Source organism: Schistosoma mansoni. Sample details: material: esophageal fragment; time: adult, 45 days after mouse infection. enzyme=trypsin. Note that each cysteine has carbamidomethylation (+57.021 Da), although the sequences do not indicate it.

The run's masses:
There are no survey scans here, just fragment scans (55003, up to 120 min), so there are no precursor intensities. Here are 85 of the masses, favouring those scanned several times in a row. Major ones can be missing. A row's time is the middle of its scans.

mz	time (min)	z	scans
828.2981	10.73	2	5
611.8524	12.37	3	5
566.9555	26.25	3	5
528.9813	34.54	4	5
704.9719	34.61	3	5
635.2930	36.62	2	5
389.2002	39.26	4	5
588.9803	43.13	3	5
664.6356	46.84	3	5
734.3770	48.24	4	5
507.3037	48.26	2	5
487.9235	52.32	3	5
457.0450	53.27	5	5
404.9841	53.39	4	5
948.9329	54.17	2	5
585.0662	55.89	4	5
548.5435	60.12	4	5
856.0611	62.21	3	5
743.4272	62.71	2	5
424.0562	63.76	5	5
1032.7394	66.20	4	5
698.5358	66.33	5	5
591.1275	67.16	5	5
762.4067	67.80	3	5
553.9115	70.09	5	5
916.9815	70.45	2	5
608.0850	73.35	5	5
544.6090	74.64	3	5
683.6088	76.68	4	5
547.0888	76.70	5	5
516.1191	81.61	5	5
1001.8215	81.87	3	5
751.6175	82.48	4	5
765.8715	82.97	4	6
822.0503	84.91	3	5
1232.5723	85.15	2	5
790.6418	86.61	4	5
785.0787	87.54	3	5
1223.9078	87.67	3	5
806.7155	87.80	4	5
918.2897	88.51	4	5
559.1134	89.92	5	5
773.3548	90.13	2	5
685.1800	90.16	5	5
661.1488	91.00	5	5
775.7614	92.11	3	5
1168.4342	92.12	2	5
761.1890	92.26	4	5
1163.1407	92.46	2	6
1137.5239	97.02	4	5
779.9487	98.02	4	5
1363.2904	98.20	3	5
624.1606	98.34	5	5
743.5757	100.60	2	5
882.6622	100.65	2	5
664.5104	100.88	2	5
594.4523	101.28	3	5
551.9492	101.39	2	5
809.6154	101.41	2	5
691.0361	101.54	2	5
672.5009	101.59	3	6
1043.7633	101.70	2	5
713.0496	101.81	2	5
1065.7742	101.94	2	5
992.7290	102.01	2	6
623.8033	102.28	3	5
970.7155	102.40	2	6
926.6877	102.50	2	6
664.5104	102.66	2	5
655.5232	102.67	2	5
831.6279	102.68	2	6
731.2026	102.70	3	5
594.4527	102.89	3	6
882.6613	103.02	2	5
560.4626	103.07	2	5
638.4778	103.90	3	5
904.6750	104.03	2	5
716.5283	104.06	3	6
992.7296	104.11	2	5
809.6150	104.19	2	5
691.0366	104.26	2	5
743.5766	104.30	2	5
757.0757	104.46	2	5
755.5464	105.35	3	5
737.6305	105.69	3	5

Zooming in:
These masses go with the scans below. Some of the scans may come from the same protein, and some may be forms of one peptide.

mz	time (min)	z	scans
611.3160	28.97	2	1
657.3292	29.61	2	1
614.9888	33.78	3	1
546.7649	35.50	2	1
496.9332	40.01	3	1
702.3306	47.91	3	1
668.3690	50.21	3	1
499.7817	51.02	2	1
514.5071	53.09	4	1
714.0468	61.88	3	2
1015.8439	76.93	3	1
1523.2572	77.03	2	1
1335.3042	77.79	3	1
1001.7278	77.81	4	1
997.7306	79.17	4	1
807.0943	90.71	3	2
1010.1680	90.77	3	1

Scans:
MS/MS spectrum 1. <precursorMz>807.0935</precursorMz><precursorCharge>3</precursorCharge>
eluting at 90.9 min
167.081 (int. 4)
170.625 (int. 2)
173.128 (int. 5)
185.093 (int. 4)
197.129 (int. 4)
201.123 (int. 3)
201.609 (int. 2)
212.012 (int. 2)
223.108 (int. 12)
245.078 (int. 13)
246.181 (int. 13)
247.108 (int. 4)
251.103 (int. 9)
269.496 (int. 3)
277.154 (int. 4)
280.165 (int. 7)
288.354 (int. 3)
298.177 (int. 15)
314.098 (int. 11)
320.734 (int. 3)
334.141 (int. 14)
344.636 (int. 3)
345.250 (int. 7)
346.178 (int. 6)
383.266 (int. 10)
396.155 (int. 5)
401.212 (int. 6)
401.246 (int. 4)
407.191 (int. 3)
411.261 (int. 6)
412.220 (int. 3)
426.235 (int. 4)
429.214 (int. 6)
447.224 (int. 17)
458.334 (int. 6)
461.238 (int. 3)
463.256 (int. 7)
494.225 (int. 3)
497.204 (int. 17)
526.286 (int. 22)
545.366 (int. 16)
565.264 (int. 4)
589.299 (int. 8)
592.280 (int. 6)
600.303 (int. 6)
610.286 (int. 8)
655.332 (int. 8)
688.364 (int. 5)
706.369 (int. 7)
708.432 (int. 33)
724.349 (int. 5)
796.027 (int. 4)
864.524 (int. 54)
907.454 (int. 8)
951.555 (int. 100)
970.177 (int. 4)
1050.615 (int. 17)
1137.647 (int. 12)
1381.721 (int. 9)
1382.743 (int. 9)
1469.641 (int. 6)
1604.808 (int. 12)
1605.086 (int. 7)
ID: YSYTLPSLIDESVSGVYSLVVK
Certainty: 99%
Close rivals: -
Protein: Bravo_FIGEY domain-containing protein (A0A5K4ELB7)
Fragment assignments:
246.181	y2
345.250	y3
173.128	y3^2
458.334	y4
545.366	y5
708.432	y6
864.524	y8
951.555	y9
1050.615	y10
1137.647	y11
1381.721	y13
251.103	b2
396.155	b3-H2O
497.204	b4-H2O
610.286	b5-H2O
907.454	b8-H2O
223.108	a2
167.081	int PS-H2O
185.093	int PS
201.123	int SL
245.078	int DE
280.165	int LPS-H2O
298.177	int LPS
407.191	int SGVY
411.261	int LPSL
463.256	int VYSL
526.286	int PSLID
655.332	int PSLIDE

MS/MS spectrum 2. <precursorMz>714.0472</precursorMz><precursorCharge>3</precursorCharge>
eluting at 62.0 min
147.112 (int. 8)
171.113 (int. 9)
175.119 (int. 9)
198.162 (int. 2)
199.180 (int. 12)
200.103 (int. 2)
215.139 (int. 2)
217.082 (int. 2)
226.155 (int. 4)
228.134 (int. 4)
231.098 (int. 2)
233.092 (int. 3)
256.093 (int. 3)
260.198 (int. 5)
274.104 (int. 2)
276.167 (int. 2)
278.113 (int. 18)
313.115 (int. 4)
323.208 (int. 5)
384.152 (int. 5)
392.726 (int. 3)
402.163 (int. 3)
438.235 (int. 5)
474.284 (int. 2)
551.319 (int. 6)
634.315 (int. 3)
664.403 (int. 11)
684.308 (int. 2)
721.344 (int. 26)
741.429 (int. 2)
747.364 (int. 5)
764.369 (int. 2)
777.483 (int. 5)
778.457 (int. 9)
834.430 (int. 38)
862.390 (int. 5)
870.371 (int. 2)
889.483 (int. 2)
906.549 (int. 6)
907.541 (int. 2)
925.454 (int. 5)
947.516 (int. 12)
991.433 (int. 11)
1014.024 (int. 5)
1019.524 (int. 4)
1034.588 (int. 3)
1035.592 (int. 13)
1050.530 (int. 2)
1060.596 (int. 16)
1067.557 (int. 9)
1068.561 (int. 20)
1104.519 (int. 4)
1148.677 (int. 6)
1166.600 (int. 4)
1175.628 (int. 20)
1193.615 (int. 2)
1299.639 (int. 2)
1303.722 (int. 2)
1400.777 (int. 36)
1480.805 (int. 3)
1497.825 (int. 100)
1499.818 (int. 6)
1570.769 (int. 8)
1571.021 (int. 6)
ID: IGGSEAQPPKDLILSCWIR
Certainty: 99%
Close rivals: -
Protein: Bravo_FIGEY domain-containing protein (A0A5K4ELB7)
Fragment assignments:
175.119	y1
474.284	y3
634.315	y4
721.344	y5
834.430	y6
947.516	y7
1060.596	y8
1175.628	y9
1303.722	y10
1400.777	y11
1497.825	y12
1014.024	y18^2
171.113	b2
228.134	b3
1193.615	b12
1480.805	y12-NH3
198.162	int PK-CO
200.103	int AQ
217.082	int SE
226.155	int PK
256.093	int GSE-H2O
274.104	int GSE
323.208	int PPK
438.235	int PPKD
551.319	int PPKDL
664.403	int PPKDLI
Further peaks fit a co-eluting peptide: SLHQTMLNLLEDNEVETR (3+), giving y2 276.167, y6 747.364, y7 862.390, b8 925.454, y8 991.433, y9 1104.519

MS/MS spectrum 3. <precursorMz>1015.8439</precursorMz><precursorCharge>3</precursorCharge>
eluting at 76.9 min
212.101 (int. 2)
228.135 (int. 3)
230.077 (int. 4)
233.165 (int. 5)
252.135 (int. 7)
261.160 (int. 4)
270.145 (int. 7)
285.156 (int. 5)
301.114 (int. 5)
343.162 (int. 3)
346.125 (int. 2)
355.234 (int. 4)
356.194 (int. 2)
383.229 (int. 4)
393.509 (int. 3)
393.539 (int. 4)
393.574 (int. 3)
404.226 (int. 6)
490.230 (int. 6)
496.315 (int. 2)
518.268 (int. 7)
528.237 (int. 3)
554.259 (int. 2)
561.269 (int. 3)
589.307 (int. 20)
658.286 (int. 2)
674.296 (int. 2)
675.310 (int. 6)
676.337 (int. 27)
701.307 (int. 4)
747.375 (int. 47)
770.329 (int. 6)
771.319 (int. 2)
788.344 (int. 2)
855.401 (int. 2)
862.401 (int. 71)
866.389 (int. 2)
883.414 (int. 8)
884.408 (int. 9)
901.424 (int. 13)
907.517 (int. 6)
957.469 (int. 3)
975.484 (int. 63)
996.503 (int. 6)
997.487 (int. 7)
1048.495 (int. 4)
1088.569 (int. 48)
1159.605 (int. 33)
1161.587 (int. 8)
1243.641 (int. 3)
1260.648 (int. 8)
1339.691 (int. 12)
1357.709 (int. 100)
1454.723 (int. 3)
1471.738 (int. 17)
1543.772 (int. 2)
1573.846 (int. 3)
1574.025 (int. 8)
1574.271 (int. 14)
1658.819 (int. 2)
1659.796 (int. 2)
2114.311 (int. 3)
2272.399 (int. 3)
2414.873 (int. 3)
ID: INGASEESLIFLNDANPTALLDASANTQR
Certainty: 99%
Close rivals: -
Protein: Bravo_FIGEY domain-containing protein (A0A5K4ELB7)
Fragment assignments:
404.226	y3
518.268	y4
589.307	y5
676.337	y6
747.375	y7
862.401	y8
975.484	y9
1088.569	y10
1159.605	y11
1260.648	y12
1357.709	y13
1471.738	y14
228.135	b2
285.156	b3
356.194	b4
701.307	b7
788.344	b8
901.424	b9
1161.587	b11
957.469	y9-H2O
1243.641	y12-NH3
1339.691	y13-H2O
1454.723	y14-NH3
554.259	b6-H2O
770.329	b8-H2O
771.319	b8-NH3
883.414	b9-H2O
884.408	b9-NH3
996.503	b10-H2O
997.487	b10-NH3
212.101	int NP
230.077	int ND
233.165	int IF-CO
252.135	int PTA-H2O
261.160	int IF
270.145	int PTA
301.114	int NDA
343.162	int LND
346.125	int SEE
383.229	int PTAL
490.230	int FLND
496.315	int PTALL

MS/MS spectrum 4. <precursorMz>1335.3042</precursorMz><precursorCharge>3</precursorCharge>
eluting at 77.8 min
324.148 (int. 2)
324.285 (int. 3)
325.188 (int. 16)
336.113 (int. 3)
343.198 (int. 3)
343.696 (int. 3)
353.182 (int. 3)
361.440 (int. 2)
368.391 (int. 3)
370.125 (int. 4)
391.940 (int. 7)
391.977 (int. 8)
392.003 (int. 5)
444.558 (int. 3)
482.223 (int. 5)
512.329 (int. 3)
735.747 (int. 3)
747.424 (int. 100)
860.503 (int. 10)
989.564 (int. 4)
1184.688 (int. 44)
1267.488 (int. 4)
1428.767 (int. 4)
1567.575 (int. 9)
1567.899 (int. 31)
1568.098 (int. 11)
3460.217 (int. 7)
ID: EAGIEEEEEEVIEKEIM[Oxidation]NLDTEDEPVQIPSTTTLK
Certainty: 60%
Close rivals: other [40%]
Protein: Bravo_FIGEY domain-containing protein (A0A5K4ELB7), if the peptide is right
Fragment assignments:
747.424	y7
860.503	y8
1184.688	y11
1428.767	y13
353.182	b4-H2O
482.223	b5-H2O
325.188	int PVQ

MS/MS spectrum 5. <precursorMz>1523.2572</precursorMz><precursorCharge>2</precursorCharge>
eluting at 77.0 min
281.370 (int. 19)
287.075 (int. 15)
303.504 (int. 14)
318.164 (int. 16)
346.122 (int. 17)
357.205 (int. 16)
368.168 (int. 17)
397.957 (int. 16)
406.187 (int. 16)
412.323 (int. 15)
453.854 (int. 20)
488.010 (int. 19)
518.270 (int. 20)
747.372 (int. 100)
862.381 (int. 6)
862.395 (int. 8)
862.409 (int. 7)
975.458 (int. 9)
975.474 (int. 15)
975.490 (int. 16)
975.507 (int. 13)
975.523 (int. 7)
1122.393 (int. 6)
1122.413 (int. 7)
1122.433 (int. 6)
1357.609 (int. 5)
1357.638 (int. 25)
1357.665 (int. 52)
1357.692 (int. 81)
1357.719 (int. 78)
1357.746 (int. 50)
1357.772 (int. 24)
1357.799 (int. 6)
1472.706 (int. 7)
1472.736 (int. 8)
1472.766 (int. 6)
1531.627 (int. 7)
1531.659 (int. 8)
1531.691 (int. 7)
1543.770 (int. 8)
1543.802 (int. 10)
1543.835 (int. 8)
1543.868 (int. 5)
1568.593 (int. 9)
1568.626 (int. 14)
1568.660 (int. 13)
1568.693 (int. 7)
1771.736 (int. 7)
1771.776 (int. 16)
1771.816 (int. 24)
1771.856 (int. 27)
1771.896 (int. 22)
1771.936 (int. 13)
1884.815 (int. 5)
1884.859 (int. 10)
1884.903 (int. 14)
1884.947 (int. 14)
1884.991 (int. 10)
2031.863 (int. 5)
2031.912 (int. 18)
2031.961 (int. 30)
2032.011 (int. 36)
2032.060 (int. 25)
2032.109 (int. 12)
The same neutral mass as scan 3, at another charge and at about the same time. Recurring here: that scan's y4, y7, y8, y9 and y13.
ID: INGASEESLIFLNDANPTALLDASANTQR
Certainty: 90%
Close rivals: -
Protein: Bravo_FIGEY domain-containing protein (A0A5K4ELB7)
Fragment assignments:
518.270	y4
747.372	y7
862.395	y8
975.490	y9
1357.719	y13
1771.856	y17
1884.947	y18
2032.011	y19

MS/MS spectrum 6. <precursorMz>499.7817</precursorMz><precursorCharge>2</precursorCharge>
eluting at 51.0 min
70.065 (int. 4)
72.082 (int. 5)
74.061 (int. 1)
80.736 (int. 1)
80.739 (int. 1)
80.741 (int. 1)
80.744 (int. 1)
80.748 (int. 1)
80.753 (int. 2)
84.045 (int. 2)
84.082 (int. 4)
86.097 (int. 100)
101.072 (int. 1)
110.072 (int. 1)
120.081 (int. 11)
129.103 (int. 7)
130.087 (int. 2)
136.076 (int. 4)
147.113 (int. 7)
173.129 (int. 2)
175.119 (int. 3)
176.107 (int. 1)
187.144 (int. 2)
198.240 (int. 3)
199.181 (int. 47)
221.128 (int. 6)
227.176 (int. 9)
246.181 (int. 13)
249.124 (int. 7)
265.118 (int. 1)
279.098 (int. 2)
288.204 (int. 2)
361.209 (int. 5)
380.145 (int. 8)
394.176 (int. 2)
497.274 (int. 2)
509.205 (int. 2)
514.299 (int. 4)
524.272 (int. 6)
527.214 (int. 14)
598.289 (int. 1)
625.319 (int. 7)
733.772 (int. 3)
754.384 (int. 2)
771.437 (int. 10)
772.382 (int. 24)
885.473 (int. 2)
ID: LIFTYDVK
Certainty: 99%
Close rivals: -
Protein: Bravo_FIGEY domain-containing protein (A0A5K4ELB7)
Fragment assignments:
147.113	y1
246.181	y2
361.209	y3
524.272	y4
625.319	y5
772.382	y6
885.473	y7
227.176	b2
129.103	y1-H2O
130.087	y1-NH3
754.384	y6-H2O
199.181	a2
221.128	int FT-CO
249.124	int FT
265.118	int TY
279.098	int YD
380.145	int TYD
527.214	int FTYD
72.082	imm(V)
74.061	imm(T)
84.082	imm(K-NH3)
86.097	imm(L/I)
120.081	imm(F)
136.076	imm(Y)

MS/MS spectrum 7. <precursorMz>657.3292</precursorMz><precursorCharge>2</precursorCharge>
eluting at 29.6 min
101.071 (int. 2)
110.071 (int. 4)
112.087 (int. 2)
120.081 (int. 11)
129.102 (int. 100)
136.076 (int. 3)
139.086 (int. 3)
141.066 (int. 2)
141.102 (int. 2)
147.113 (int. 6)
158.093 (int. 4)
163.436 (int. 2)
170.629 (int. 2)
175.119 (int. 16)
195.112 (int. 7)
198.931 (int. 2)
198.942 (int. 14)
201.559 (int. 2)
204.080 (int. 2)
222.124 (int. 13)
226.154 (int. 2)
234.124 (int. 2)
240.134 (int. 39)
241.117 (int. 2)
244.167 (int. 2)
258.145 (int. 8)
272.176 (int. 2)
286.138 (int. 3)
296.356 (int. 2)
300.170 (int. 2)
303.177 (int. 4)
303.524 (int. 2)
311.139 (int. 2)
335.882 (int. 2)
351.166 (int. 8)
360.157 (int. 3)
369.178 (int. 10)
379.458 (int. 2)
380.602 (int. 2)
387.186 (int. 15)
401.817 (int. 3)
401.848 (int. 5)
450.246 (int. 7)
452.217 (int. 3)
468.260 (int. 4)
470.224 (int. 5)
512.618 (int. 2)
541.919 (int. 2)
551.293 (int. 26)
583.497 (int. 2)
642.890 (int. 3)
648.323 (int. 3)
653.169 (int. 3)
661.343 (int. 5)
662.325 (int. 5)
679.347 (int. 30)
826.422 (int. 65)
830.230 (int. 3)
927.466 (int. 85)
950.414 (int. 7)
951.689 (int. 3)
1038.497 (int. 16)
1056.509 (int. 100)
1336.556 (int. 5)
ID: EKETFQTFQR
Certainty: 99%
Close rivals: -
Protein: Bravo_FIGEY domain-containing protein (A0A5K4ELB7)
Fragment assignments:
175.119	y1
303.177	y2
450.246	y3
551.293	y4
679.347	y5
826.422	y6
927.466	y7
1056.509	y8
258.145	b2
387.186	b3
158.093	y1-NH3
661.343	y5-H2O
662.325	y5-NH3
1038.497	y8-H2O
240.134	b2-H2O
241.117	b2-NH3
369.178	b3-H2O
470.224	b4-H2O
648.323	parent-H2O^2
101.071	imm(Q)
112.087	imm(R-NH3)
120.081	imm(F)

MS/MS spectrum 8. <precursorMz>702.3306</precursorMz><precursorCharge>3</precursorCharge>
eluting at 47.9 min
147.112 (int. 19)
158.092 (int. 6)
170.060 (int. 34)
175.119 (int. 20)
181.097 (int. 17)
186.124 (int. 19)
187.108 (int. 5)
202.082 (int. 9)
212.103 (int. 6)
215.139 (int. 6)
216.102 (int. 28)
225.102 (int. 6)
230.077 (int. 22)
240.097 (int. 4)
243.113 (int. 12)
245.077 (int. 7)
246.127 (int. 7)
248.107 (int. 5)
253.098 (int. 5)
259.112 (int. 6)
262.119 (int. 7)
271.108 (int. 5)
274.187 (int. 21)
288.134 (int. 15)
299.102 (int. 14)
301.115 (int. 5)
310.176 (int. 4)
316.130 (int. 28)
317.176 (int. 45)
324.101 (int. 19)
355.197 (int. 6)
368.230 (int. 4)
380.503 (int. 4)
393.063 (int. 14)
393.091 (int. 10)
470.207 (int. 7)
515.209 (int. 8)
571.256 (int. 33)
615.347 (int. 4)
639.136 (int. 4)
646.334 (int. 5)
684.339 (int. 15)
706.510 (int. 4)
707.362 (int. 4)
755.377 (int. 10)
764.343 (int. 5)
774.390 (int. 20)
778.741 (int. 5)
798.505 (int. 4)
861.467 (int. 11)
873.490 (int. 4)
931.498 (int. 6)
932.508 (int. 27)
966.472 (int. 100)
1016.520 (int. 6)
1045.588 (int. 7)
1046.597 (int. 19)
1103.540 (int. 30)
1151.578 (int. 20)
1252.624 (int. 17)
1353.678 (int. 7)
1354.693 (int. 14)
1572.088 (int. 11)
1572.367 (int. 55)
ID: WEYCLTTGKPNAITCYK
Certainty: 99%
Close rivals: -
Protein: Bravo_FIGEY domain-containing protein (A0A5K4ELB7)
Fragment assignments:
147.112	y1
310.176	y2
470.207	y3
571.256	y4
684.339	y5
755.377	y6
966.472	y8
1151.578	y10
1252.624	y11
1353.678	y12
316.130	b2
288.134	a2

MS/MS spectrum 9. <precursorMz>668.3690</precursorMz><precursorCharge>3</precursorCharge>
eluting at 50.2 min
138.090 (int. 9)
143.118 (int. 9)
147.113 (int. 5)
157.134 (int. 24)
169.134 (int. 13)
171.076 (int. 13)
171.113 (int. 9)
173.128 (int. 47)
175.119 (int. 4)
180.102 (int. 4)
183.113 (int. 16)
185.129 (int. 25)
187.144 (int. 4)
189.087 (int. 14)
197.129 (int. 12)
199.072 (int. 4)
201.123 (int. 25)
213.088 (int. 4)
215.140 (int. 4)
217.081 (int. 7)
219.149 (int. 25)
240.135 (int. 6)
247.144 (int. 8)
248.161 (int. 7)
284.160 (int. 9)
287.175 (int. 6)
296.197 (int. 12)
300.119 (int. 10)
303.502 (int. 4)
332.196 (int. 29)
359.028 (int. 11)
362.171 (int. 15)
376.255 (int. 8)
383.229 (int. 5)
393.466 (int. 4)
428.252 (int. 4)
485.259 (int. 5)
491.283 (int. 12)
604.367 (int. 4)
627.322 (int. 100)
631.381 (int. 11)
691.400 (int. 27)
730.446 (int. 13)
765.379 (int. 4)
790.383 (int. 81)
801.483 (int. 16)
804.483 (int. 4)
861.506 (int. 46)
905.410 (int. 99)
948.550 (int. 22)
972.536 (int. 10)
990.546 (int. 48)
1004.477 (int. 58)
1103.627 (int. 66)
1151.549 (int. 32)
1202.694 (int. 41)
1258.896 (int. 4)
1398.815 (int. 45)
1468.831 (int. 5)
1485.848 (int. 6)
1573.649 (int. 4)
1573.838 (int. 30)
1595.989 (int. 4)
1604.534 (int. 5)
ID: VTSTESPVVLEGLSIDKTK
Certainty: 99%
Close rivals: -
Protein: Bravo_FIGEY domain-containing protein (A0A5K4ELB7)
Fragment assignments:
147.113	y1
248.161	y2
376.255	y3
491.283	y4
604.367	y5
691.400	y6
804.483	y7
861.506	y8
990.546	y9
1103.627	y10
1202.694	y11
1398.815	y13
1485.848	y14
201.123	b2
972.536	y9-H2O
1468.831	y14-NH3
183.113	b2-H2O
173.128	a2
284.160	int SPV
296.197	int PVV
383.229	int SPVV

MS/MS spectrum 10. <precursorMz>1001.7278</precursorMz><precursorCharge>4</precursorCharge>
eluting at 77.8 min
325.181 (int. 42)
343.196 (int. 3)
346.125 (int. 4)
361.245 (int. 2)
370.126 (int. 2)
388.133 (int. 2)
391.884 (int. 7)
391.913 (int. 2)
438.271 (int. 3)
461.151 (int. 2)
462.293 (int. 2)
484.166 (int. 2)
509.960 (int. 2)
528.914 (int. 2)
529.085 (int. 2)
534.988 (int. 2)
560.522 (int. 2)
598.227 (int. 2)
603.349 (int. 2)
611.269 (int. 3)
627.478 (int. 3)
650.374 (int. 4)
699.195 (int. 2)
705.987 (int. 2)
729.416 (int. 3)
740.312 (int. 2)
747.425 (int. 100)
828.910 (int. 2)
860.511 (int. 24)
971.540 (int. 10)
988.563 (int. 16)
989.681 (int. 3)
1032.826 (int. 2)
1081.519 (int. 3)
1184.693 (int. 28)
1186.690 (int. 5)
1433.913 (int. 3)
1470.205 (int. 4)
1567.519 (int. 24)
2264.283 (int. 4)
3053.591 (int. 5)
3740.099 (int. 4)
ID: EAGIEEEEEEVIEKEIM[Oxidation]NLDTEDEPVQIPSTTTLK
Certainty: 60%
Close rivals: other [40%]
Protein: Bravo_FIGEY domain-containing protein (A0A5K4ELB7), if the peptide is right
Fragment assignments:
361.245	y3
462.293	y4
650.374	y6
747.425	y7
860.511	y8
988.563	y9
1184.693	y11
729.416	y7-H2O
971.540	y9-NH3
611.269	b6-H2O
740.312	b7-H2O
346.125	int DTE
370.126	int EEE-H2O
388.133	int EEE
438.271	int PVQI
461.151	int DTED

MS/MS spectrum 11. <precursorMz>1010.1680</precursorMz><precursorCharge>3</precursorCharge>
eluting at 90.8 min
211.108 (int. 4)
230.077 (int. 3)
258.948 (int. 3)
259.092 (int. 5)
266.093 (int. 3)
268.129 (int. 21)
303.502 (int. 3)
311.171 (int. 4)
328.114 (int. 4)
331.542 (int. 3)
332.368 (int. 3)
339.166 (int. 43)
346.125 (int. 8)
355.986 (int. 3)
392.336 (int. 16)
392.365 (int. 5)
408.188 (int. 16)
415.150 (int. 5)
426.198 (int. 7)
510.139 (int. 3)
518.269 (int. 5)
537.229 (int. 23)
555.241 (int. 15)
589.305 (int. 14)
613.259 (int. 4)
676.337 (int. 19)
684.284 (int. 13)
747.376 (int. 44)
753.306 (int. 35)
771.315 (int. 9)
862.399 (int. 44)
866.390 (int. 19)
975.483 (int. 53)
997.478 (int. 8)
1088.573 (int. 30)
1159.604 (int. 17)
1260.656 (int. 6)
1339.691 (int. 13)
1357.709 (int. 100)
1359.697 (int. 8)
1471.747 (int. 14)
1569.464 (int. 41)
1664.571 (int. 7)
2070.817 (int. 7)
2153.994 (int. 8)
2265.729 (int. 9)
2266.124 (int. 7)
Relative to scan 5, this peptide measures about 17.02 Da lighter. Shared peaks include scan 5's y4, y7, y8, y9 and y13.
ID: IN[Ammonia-loss]GASEESLIFLNDANPTALLDASANTQR
Certainty: 70%
Close rivals: other [30%]
Protein: Bravo_FIGEY domain-containing protein (A0A5K4ELB7), if the peptide is right
Fragment assignments:
518.269	y4
589.305	y5
676.337	y6
747.376	y7
862.399	y8
975.483	y9
1088.573	y10
1159.604	y11
1260.656	y12
1357.709	y13
1471.747	y14
211.108	b2
268.129	b3
339.166	b4
426.198	b5
555.241	b6
684.284	b7
771.315	b8
997.478	b10
1339.691	y13-H2O
408.188	b5-H2O
537.229	b6-H2O
753.306	b8-H2O
866.390	b9-H2O
311.171	a4
230.077	int ND
259.092	int EE
328.114	int SEE-H2O
346.125	int SEE

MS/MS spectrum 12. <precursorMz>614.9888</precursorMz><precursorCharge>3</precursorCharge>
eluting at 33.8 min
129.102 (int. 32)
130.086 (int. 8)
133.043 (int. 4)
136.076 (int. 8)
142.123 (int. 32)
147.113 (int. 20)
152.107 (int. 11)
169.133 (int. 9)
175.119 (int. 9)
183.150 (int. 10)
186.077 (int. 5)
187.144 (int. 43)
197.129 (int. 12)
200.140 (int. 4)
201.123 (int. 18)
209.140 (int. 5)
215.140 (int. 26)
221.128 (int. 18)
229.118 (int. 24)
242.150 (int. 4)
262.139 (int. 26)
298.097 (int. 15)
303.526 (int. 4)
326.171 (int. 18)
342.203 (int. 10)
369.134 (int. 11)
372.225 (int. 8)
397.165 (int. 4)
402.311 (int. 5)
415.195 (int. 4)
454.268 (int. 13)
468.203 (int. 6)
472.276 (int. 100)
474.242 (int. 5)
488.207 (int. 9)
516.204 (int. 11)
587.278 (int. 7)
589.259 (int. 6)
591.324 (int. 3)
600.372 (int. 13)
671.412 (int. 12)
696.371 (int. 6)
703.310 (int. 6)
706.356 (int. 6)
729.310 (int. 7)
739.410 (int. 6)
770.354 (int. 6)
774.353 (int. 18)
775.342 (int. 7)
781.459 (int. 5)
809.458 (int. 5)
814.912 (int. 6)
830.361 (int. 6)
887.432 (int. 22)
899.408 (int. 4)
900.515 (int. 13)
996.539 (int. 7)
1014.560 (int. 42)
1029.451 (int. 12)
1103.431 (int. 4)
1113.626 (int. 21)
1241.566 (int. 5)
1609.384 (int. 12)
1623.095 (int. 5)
ID: LTFACHVNTQAKPLDK
Certainty: 99%
Close rivals: -
Protein: Bravo_FIGEY domain-containing protein (A0A5K4ELB7)
Fragment assignments:
147.113	y1
262.139	y2
472.276	y4
600.372	y5
671.412	y6
900.515	y8
1014.560	y9
1113.626	y10
814.912	y14^2
215.140	b2
129.102	y1-H2O
130.086	y1-NH3
454.268	y4-H2O
781.459	y7-H2O
996.539	y9-H2O
197.129	b2-H2O
187.144	a2
200.140	int AK
201.123	int LD-CO
229.118	int LD
298.097	int CH
326.171	int PLD
369.134	int ACH
397.165	int CHV
415.195	int NTQA
468.203	int ACHV
516.204	int FACH
133.043	imm(C(cam))

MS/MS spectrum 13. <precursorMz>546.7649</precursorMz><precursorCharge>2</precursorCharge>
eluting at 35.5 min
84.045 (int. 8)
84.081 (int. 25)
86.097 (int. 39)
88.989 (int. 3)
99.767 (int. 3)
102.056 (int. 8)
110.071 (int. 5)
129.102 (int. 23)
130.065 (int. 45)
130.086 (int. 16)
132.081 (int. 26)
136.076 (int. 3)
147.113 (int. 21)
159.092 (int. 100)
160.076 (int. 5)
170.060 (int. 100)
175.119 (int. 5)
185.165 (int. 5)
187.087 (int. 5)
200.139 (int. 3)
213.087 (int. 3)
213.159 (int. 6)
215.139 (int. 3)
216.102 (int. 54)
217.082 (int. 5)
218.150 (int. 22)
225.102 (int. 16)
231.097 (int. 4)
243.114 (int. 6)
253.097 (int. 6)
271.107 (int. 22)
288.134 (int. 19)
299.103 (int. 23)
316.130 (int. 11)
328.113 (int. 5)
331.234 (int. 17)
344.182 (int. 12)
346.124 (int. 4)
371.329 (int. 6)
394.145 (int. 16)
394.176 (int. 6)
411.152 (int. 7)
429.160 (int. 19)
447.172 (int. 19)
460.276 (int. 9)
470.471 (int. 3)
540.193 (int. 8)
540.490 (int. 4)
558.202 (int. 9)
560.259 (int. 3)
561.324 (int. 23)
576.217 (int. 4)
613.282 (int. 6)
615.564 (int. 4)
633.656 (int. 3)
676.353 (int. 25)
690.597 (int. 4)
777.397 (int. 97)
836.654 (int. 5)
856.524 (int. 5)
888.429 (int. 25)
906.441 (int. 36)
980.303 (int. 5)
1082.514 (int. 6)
ID: WETDTELAK
Certainty: 99%
Close rivals: -
Protein: Bravo_FIGEY domain-containing protein (A0A5K4ELB7)
Fragment assignments:
147.113	y1
218.150	y2
331.234	y3
460.276	y4
561.324	y5
676.353	y6
777.397	y7
906.441	y8
316.130	b2
129.102	y1-H2O
130.086	y1-NH3
200.139	y2-H2O
888.429	y8-H2O
288.134	a2
213.087	int ET-H2O
217.082	int TD
231.097	int ET
328.113	int ETD-H2O
344.182	int TEL
346.124	int ETD
447.172	int ETDT
84.045	imm(E-H2O)
84.081	imm(K-NH3)
86.097	imm(L/I)
102.056	imm(E)
159.092	imm(W)

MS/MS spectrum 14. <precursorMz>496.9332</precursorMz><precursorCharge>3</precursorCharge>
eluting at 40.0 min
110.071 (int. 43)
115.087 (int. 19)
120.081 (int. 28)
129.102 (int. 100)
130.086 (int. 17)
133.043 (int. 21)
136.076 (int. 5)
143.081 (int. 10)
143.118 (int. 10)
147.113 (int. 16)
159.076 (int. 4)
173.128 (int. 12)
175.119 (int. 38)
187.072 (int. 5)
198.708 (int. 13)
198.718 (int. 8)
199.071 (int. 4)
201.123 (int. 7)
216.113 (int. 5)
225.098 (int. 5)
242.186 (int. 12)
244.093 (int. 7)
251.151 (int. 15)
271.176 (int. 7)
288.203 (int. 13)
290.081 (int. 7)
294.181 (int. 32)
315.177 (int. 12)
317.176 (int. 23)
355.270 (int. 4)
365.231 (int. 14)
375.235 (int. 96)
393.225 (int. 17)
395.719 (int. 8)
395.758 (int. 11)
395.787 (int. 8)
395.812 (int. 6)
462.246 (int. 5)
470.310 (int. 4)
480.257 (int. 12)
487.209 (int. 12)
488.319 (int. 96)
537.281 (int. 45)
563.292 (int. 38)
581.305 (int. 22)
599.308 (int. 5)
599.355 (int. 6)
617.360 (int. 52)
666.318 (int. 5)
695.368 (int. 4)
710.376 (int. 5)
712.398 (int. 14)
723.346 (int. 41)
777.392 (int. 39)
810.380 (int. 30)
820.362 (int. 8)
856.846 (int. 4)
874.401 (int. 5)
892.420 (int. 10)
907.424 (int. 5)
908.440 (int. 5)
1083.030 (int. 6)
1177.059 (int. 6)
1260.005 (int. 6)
ID: LKLNQDCELSIR
Certainty: 99%
Close rivals: -
Protein: Bravo_FIGEY domain-containing protein (A0A5K4ELB7)
Fragment assignments:
175.119	y1
288.203	y2
375.235	y3
488.319	y4
617.360	y5
777.392	y6
892.420	y7
242.186	b2
355.270	b3
712.398	b6
271.176	y2-NH3
470.310	y4-H2O
599.355	y5-H2O
874.401	y7-H2O
695.368	b6-NH3
133.043	imm(C(cam))
Further peaks fit a co-eluting peptide: AALHSTPSGEGWFK (3+), giving b2 143.081, y1 147.113, y2 294.181, b4 393.225, b5 480.257, y4 537.281, b6 581.305, y6 723.346, y7 810.380, y8 907.424

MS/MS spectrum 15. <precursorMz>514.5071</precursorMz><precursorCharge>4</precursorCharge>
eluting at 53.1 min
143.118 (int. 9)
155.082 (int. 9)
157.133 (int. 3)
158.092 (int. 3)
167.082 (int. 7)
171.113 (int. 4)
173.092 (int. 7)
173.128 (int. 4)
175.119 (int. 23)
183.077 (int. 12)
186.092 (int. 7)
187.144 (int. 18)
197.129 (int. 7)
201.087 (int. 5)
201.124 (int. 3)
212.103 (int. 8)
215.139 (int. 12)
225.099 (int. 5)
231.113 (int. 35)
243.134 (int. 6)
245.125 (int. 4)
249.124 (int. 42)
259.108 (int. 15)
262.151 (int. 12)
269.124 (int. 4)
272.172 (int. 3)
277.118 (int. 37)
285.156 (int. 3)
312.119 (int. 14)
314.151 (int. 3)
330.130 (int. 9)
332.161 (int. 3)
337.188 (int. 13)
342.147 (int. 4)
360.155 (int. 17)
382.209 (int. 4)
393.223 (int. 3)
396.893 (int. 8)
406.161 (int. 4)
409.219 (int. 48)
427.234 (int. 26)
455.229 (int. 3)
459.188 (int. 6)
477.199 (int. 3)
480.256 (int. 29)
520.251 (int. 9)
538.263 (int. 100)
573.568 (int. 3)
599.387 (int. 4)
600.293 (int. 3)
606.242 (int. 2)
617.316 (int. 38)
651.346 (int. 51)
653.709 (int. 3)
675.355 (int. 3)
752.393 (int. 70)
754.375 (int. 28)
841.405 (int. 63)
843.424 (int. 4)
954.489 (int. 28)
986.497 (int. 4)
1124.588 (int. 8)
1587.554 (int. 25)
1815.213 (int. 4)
ID: EAEFEIPNGLISHHSFAR with an M+1 precursor
Certainty: 70%
Close rivals: EAEFEIPN[Deamidated]GLISHHSFAR [25%]
Either deamidation, or the instrument picked a heavier isotope.
Protein: Bravo_FIGEY domain-containing protein (A0A5K4ELB7)
Fragment assignments (top candidate):
175.119	y1
393.223	y3
480.256	y4
617.316	y5
754.375	y6
841.405	y7
954.489	y8
1124.588	y10
201.087	b2
330.130	b3
477.199	b4
606.242	b5
158.092	y1-NH3
600.293	y5-NH3
183.077	b2-H2O
312.119	b3-H2O
459.188	b4-H2O
173.092	a2
269.124	int PNG
285.156	int NGL
382.209	int IPNG
406.161	int EFE

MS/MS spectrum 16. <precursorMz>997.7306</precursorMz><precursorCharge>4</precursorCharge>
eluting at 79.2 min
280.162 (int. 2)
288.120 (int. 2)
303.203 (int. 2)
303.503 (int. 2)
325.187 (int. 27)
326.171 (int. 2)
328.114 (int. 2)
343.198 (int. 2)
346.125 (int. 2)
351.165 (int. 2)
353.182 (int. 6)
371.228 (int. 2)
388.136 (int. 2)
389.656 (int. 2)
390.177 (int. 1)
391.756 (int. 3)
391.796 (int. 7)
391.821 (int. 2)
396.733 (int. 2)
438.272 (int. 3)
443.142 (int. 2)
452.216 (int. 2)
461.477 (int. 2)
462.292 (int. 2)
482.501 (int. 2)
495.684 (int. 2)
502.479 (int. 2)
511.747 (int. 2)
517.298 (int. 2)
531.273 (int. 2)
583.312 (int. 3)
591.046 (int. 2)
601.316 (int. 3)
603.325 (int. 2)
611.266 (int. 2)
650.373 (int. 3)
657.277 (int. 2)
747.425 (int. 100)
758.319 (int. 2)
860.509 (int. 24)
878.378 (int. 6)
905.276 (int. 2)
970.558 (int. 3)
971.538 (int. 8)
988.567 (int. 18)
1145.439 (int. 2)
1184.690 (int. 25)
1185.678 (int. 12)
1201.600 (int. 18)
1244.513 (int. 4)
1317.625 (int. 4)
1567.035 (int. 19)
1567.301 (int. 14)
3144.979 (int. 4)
ID: EAGIEEEEEEVIEKEIMNLDTEDEPVQIPSTTTLK
Certainty: 90%
Close rivals: -
Protein: Bravo_FIGEY domain-containing protein (A0A5K4ELB7)
Fragment assignments:
462.292	y4
650.373	y6
747.425	y7
860.509	y8
988.567	y9
1184.690	y11
758.319	b7
1145.439	b10
1244.513	b11
970.558	y9-H2O
971.538	y9-NH3
353.182	b4-H2O
611.266	b6-H2O
325.187	int PVQ
326.171	int EPV
328.114	int DTE-H2O
346.125	int DTE
371.228	int IEK
388.136	int EEE
438.272	int PVQI
601.316	int PSTTTL

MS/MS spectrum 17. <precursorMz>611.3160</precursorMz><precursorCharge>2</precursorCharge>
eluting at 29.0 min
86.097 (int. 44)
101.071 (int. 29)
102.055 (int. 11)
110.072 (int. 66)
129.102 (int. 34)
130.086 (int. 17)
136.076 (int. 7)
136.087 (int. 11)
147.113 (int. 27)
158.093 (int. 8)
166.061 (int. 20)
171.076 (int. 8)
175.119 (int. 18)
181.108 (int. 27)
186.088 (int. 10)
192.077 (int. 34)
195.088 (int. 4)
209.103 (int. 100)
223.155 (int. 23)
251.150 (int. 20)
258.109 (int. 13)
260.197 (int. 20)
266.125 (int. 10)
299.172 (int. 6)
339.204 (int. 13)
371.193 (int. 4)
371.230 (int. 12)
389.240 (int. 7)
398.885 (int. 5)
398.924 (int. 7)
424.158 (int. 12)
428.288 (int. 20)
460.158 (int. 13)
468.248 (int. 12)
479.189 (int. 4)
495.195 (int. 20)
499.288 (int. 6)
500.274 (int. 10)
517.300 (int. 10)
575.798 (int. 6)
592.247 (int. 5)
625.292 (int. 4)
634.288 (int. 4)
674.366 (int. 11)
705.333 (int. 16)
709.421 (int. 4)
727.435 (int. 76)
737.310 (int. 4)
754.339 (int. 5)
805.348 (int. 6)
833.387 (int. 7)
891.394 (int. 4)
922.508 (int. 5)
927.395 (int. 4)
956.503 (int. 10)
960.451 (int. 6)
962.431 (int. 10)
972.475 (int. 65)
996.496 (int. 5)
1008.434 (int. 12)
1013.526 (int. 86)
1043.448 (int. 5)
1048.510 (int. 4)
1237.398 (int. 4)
ID: AHGNDPIQELK
Certainty: 99%
Close rivals: -
Protein: Bravo_FIGEY domain-containing protein (A0A5K4ELB7)
Fragment assignments:
147.113	y1
260.197	y2
389.240	y3
517.300	y4
727.435	y6
956.503	y8
1013.526	y9
575.798	y10^2
209.103	b2
266.125	b3
495.195	b5
592.247	b6
705.333	b7
833.387	b8
962.431	b9
129.102	y1-H2O
130.086	y1-NH3
371.230	y3-H2O
499.288	y4-H2O
500.274	y4-NH3
709.421	y6-H2O
996.496	y9-NH3
181.108	a2
195.088	int HG
258.109	int QE
339.204	int PIQ
371.193	int IQE
424.158	int HGND
468.248	int PIQE
86.097	imm(L/I)
101.071	imm(Q)
102.055	imm(E)
110.072	imm(H)

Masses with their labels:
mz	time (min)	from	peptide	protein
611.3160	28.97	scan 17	AHGNDPIQELK	Bravo_FIGEY domain-containing protein (A0A5K4ELB7)
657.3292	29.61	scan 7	EKETFQTFQR	Bravo_FIGEY domain-containing protein (A0A5K4ELB7)
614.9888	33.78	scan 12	LTFACHVNTQAKPLDK	Bravo_FIGEY domain-containing protein (A0A5K4ELB7)
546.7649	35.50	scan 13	WETDTELAK	Bravo_FIGEY domain-containing protein (A0A5K4ELB7)
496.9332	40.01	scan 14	LKLNQDCELSIR	Bravo_FIGEY domain-containing protein (A0A5K4ELB7)
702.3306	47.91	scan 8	WEYCLTTGKPNAITCYK	Bravo_FIGEY domain-containing protein (A0A5K4ELB7)
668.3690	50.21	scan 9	VTSTESPVVLEGLSIDKTK	Bravo_FIGEY domain-containing protein (A0A5K4ELB7)
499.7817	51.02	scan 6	LIFTYDVK	Bravo_FIGEY domain-containing protein (A0A5K4ELB7)
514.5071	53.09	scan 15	EAEFEIPNGLISHHSFAR with an M+1 precursor (uncertain)	Bravo_FIGEY domain-containing protein (A0A5K4ELB7)
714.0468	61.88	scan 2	IGGSEAQPPKDLILSCWIR	Bravo_FIGEY domain-containing protein (A0A5K4ELB7)
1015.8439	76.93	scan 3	INGASEESLIFLNDANPTALLDASANTQR	Bravo_FIGEY domain-containing protein (A0A5K4ELB7)
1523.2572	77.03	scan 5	INGASEESLIFLNDANPTALLDASANTQR	Bravo_FIGEY domain-containing protein (A0A5K4ELB7)
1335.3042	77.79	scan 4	EAGIEEEEEEVIEKEIM[Oxidation]NLDTEDEPVQIPSTTTLK (uncertain)	Bravo_FIGEY domain-containing protein (A0A5K4ELB7), if the peptide is right
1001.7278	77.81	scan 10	EAGIEEEEEEVIEKEIM[Oxidation]NLDTEDEPVQIPSTTTLK (uncertain)	Bravo_FIGEY domain-containing protein (A0A5K4ELB7), if the peptide is right
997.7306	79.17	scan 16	EAGIEEEEEEVIEKEIMNLDTEDEPVQIPSTTTLK	Bravo_FIGEY domain-containing protein (A0A5K4ELB7)
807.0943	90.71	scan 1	YSYTLPSLIDESVSGVYSLVVK	Bravo_FIGEY domain-containing protein (A0A5K4ELB7)
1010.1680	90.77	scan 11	IN[Ammonia-loss]GASEESLIFLNDANPTALLDASANTQR (uncertain)	Bravo_FIGEY domain-containing protein (A0A5K4ELB7), if the peptide is right

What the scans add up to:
- Scans 1, 2, 3, 5, 6, 7, 8, 9, 12, 13, 14, 15, 16 and 17: 13 peptides of Bravo_FIGEY domain-containing protein (A0A5K4ELB7). These scans cover residues 26-54, 69-84, 224-240, 291-309, 369-390, 399-406, 500-511, 632-666, 673-691, 698-715, 734-742 and 801-821 of its 940 residues. Scans 4, 10 and 11 may belong here too.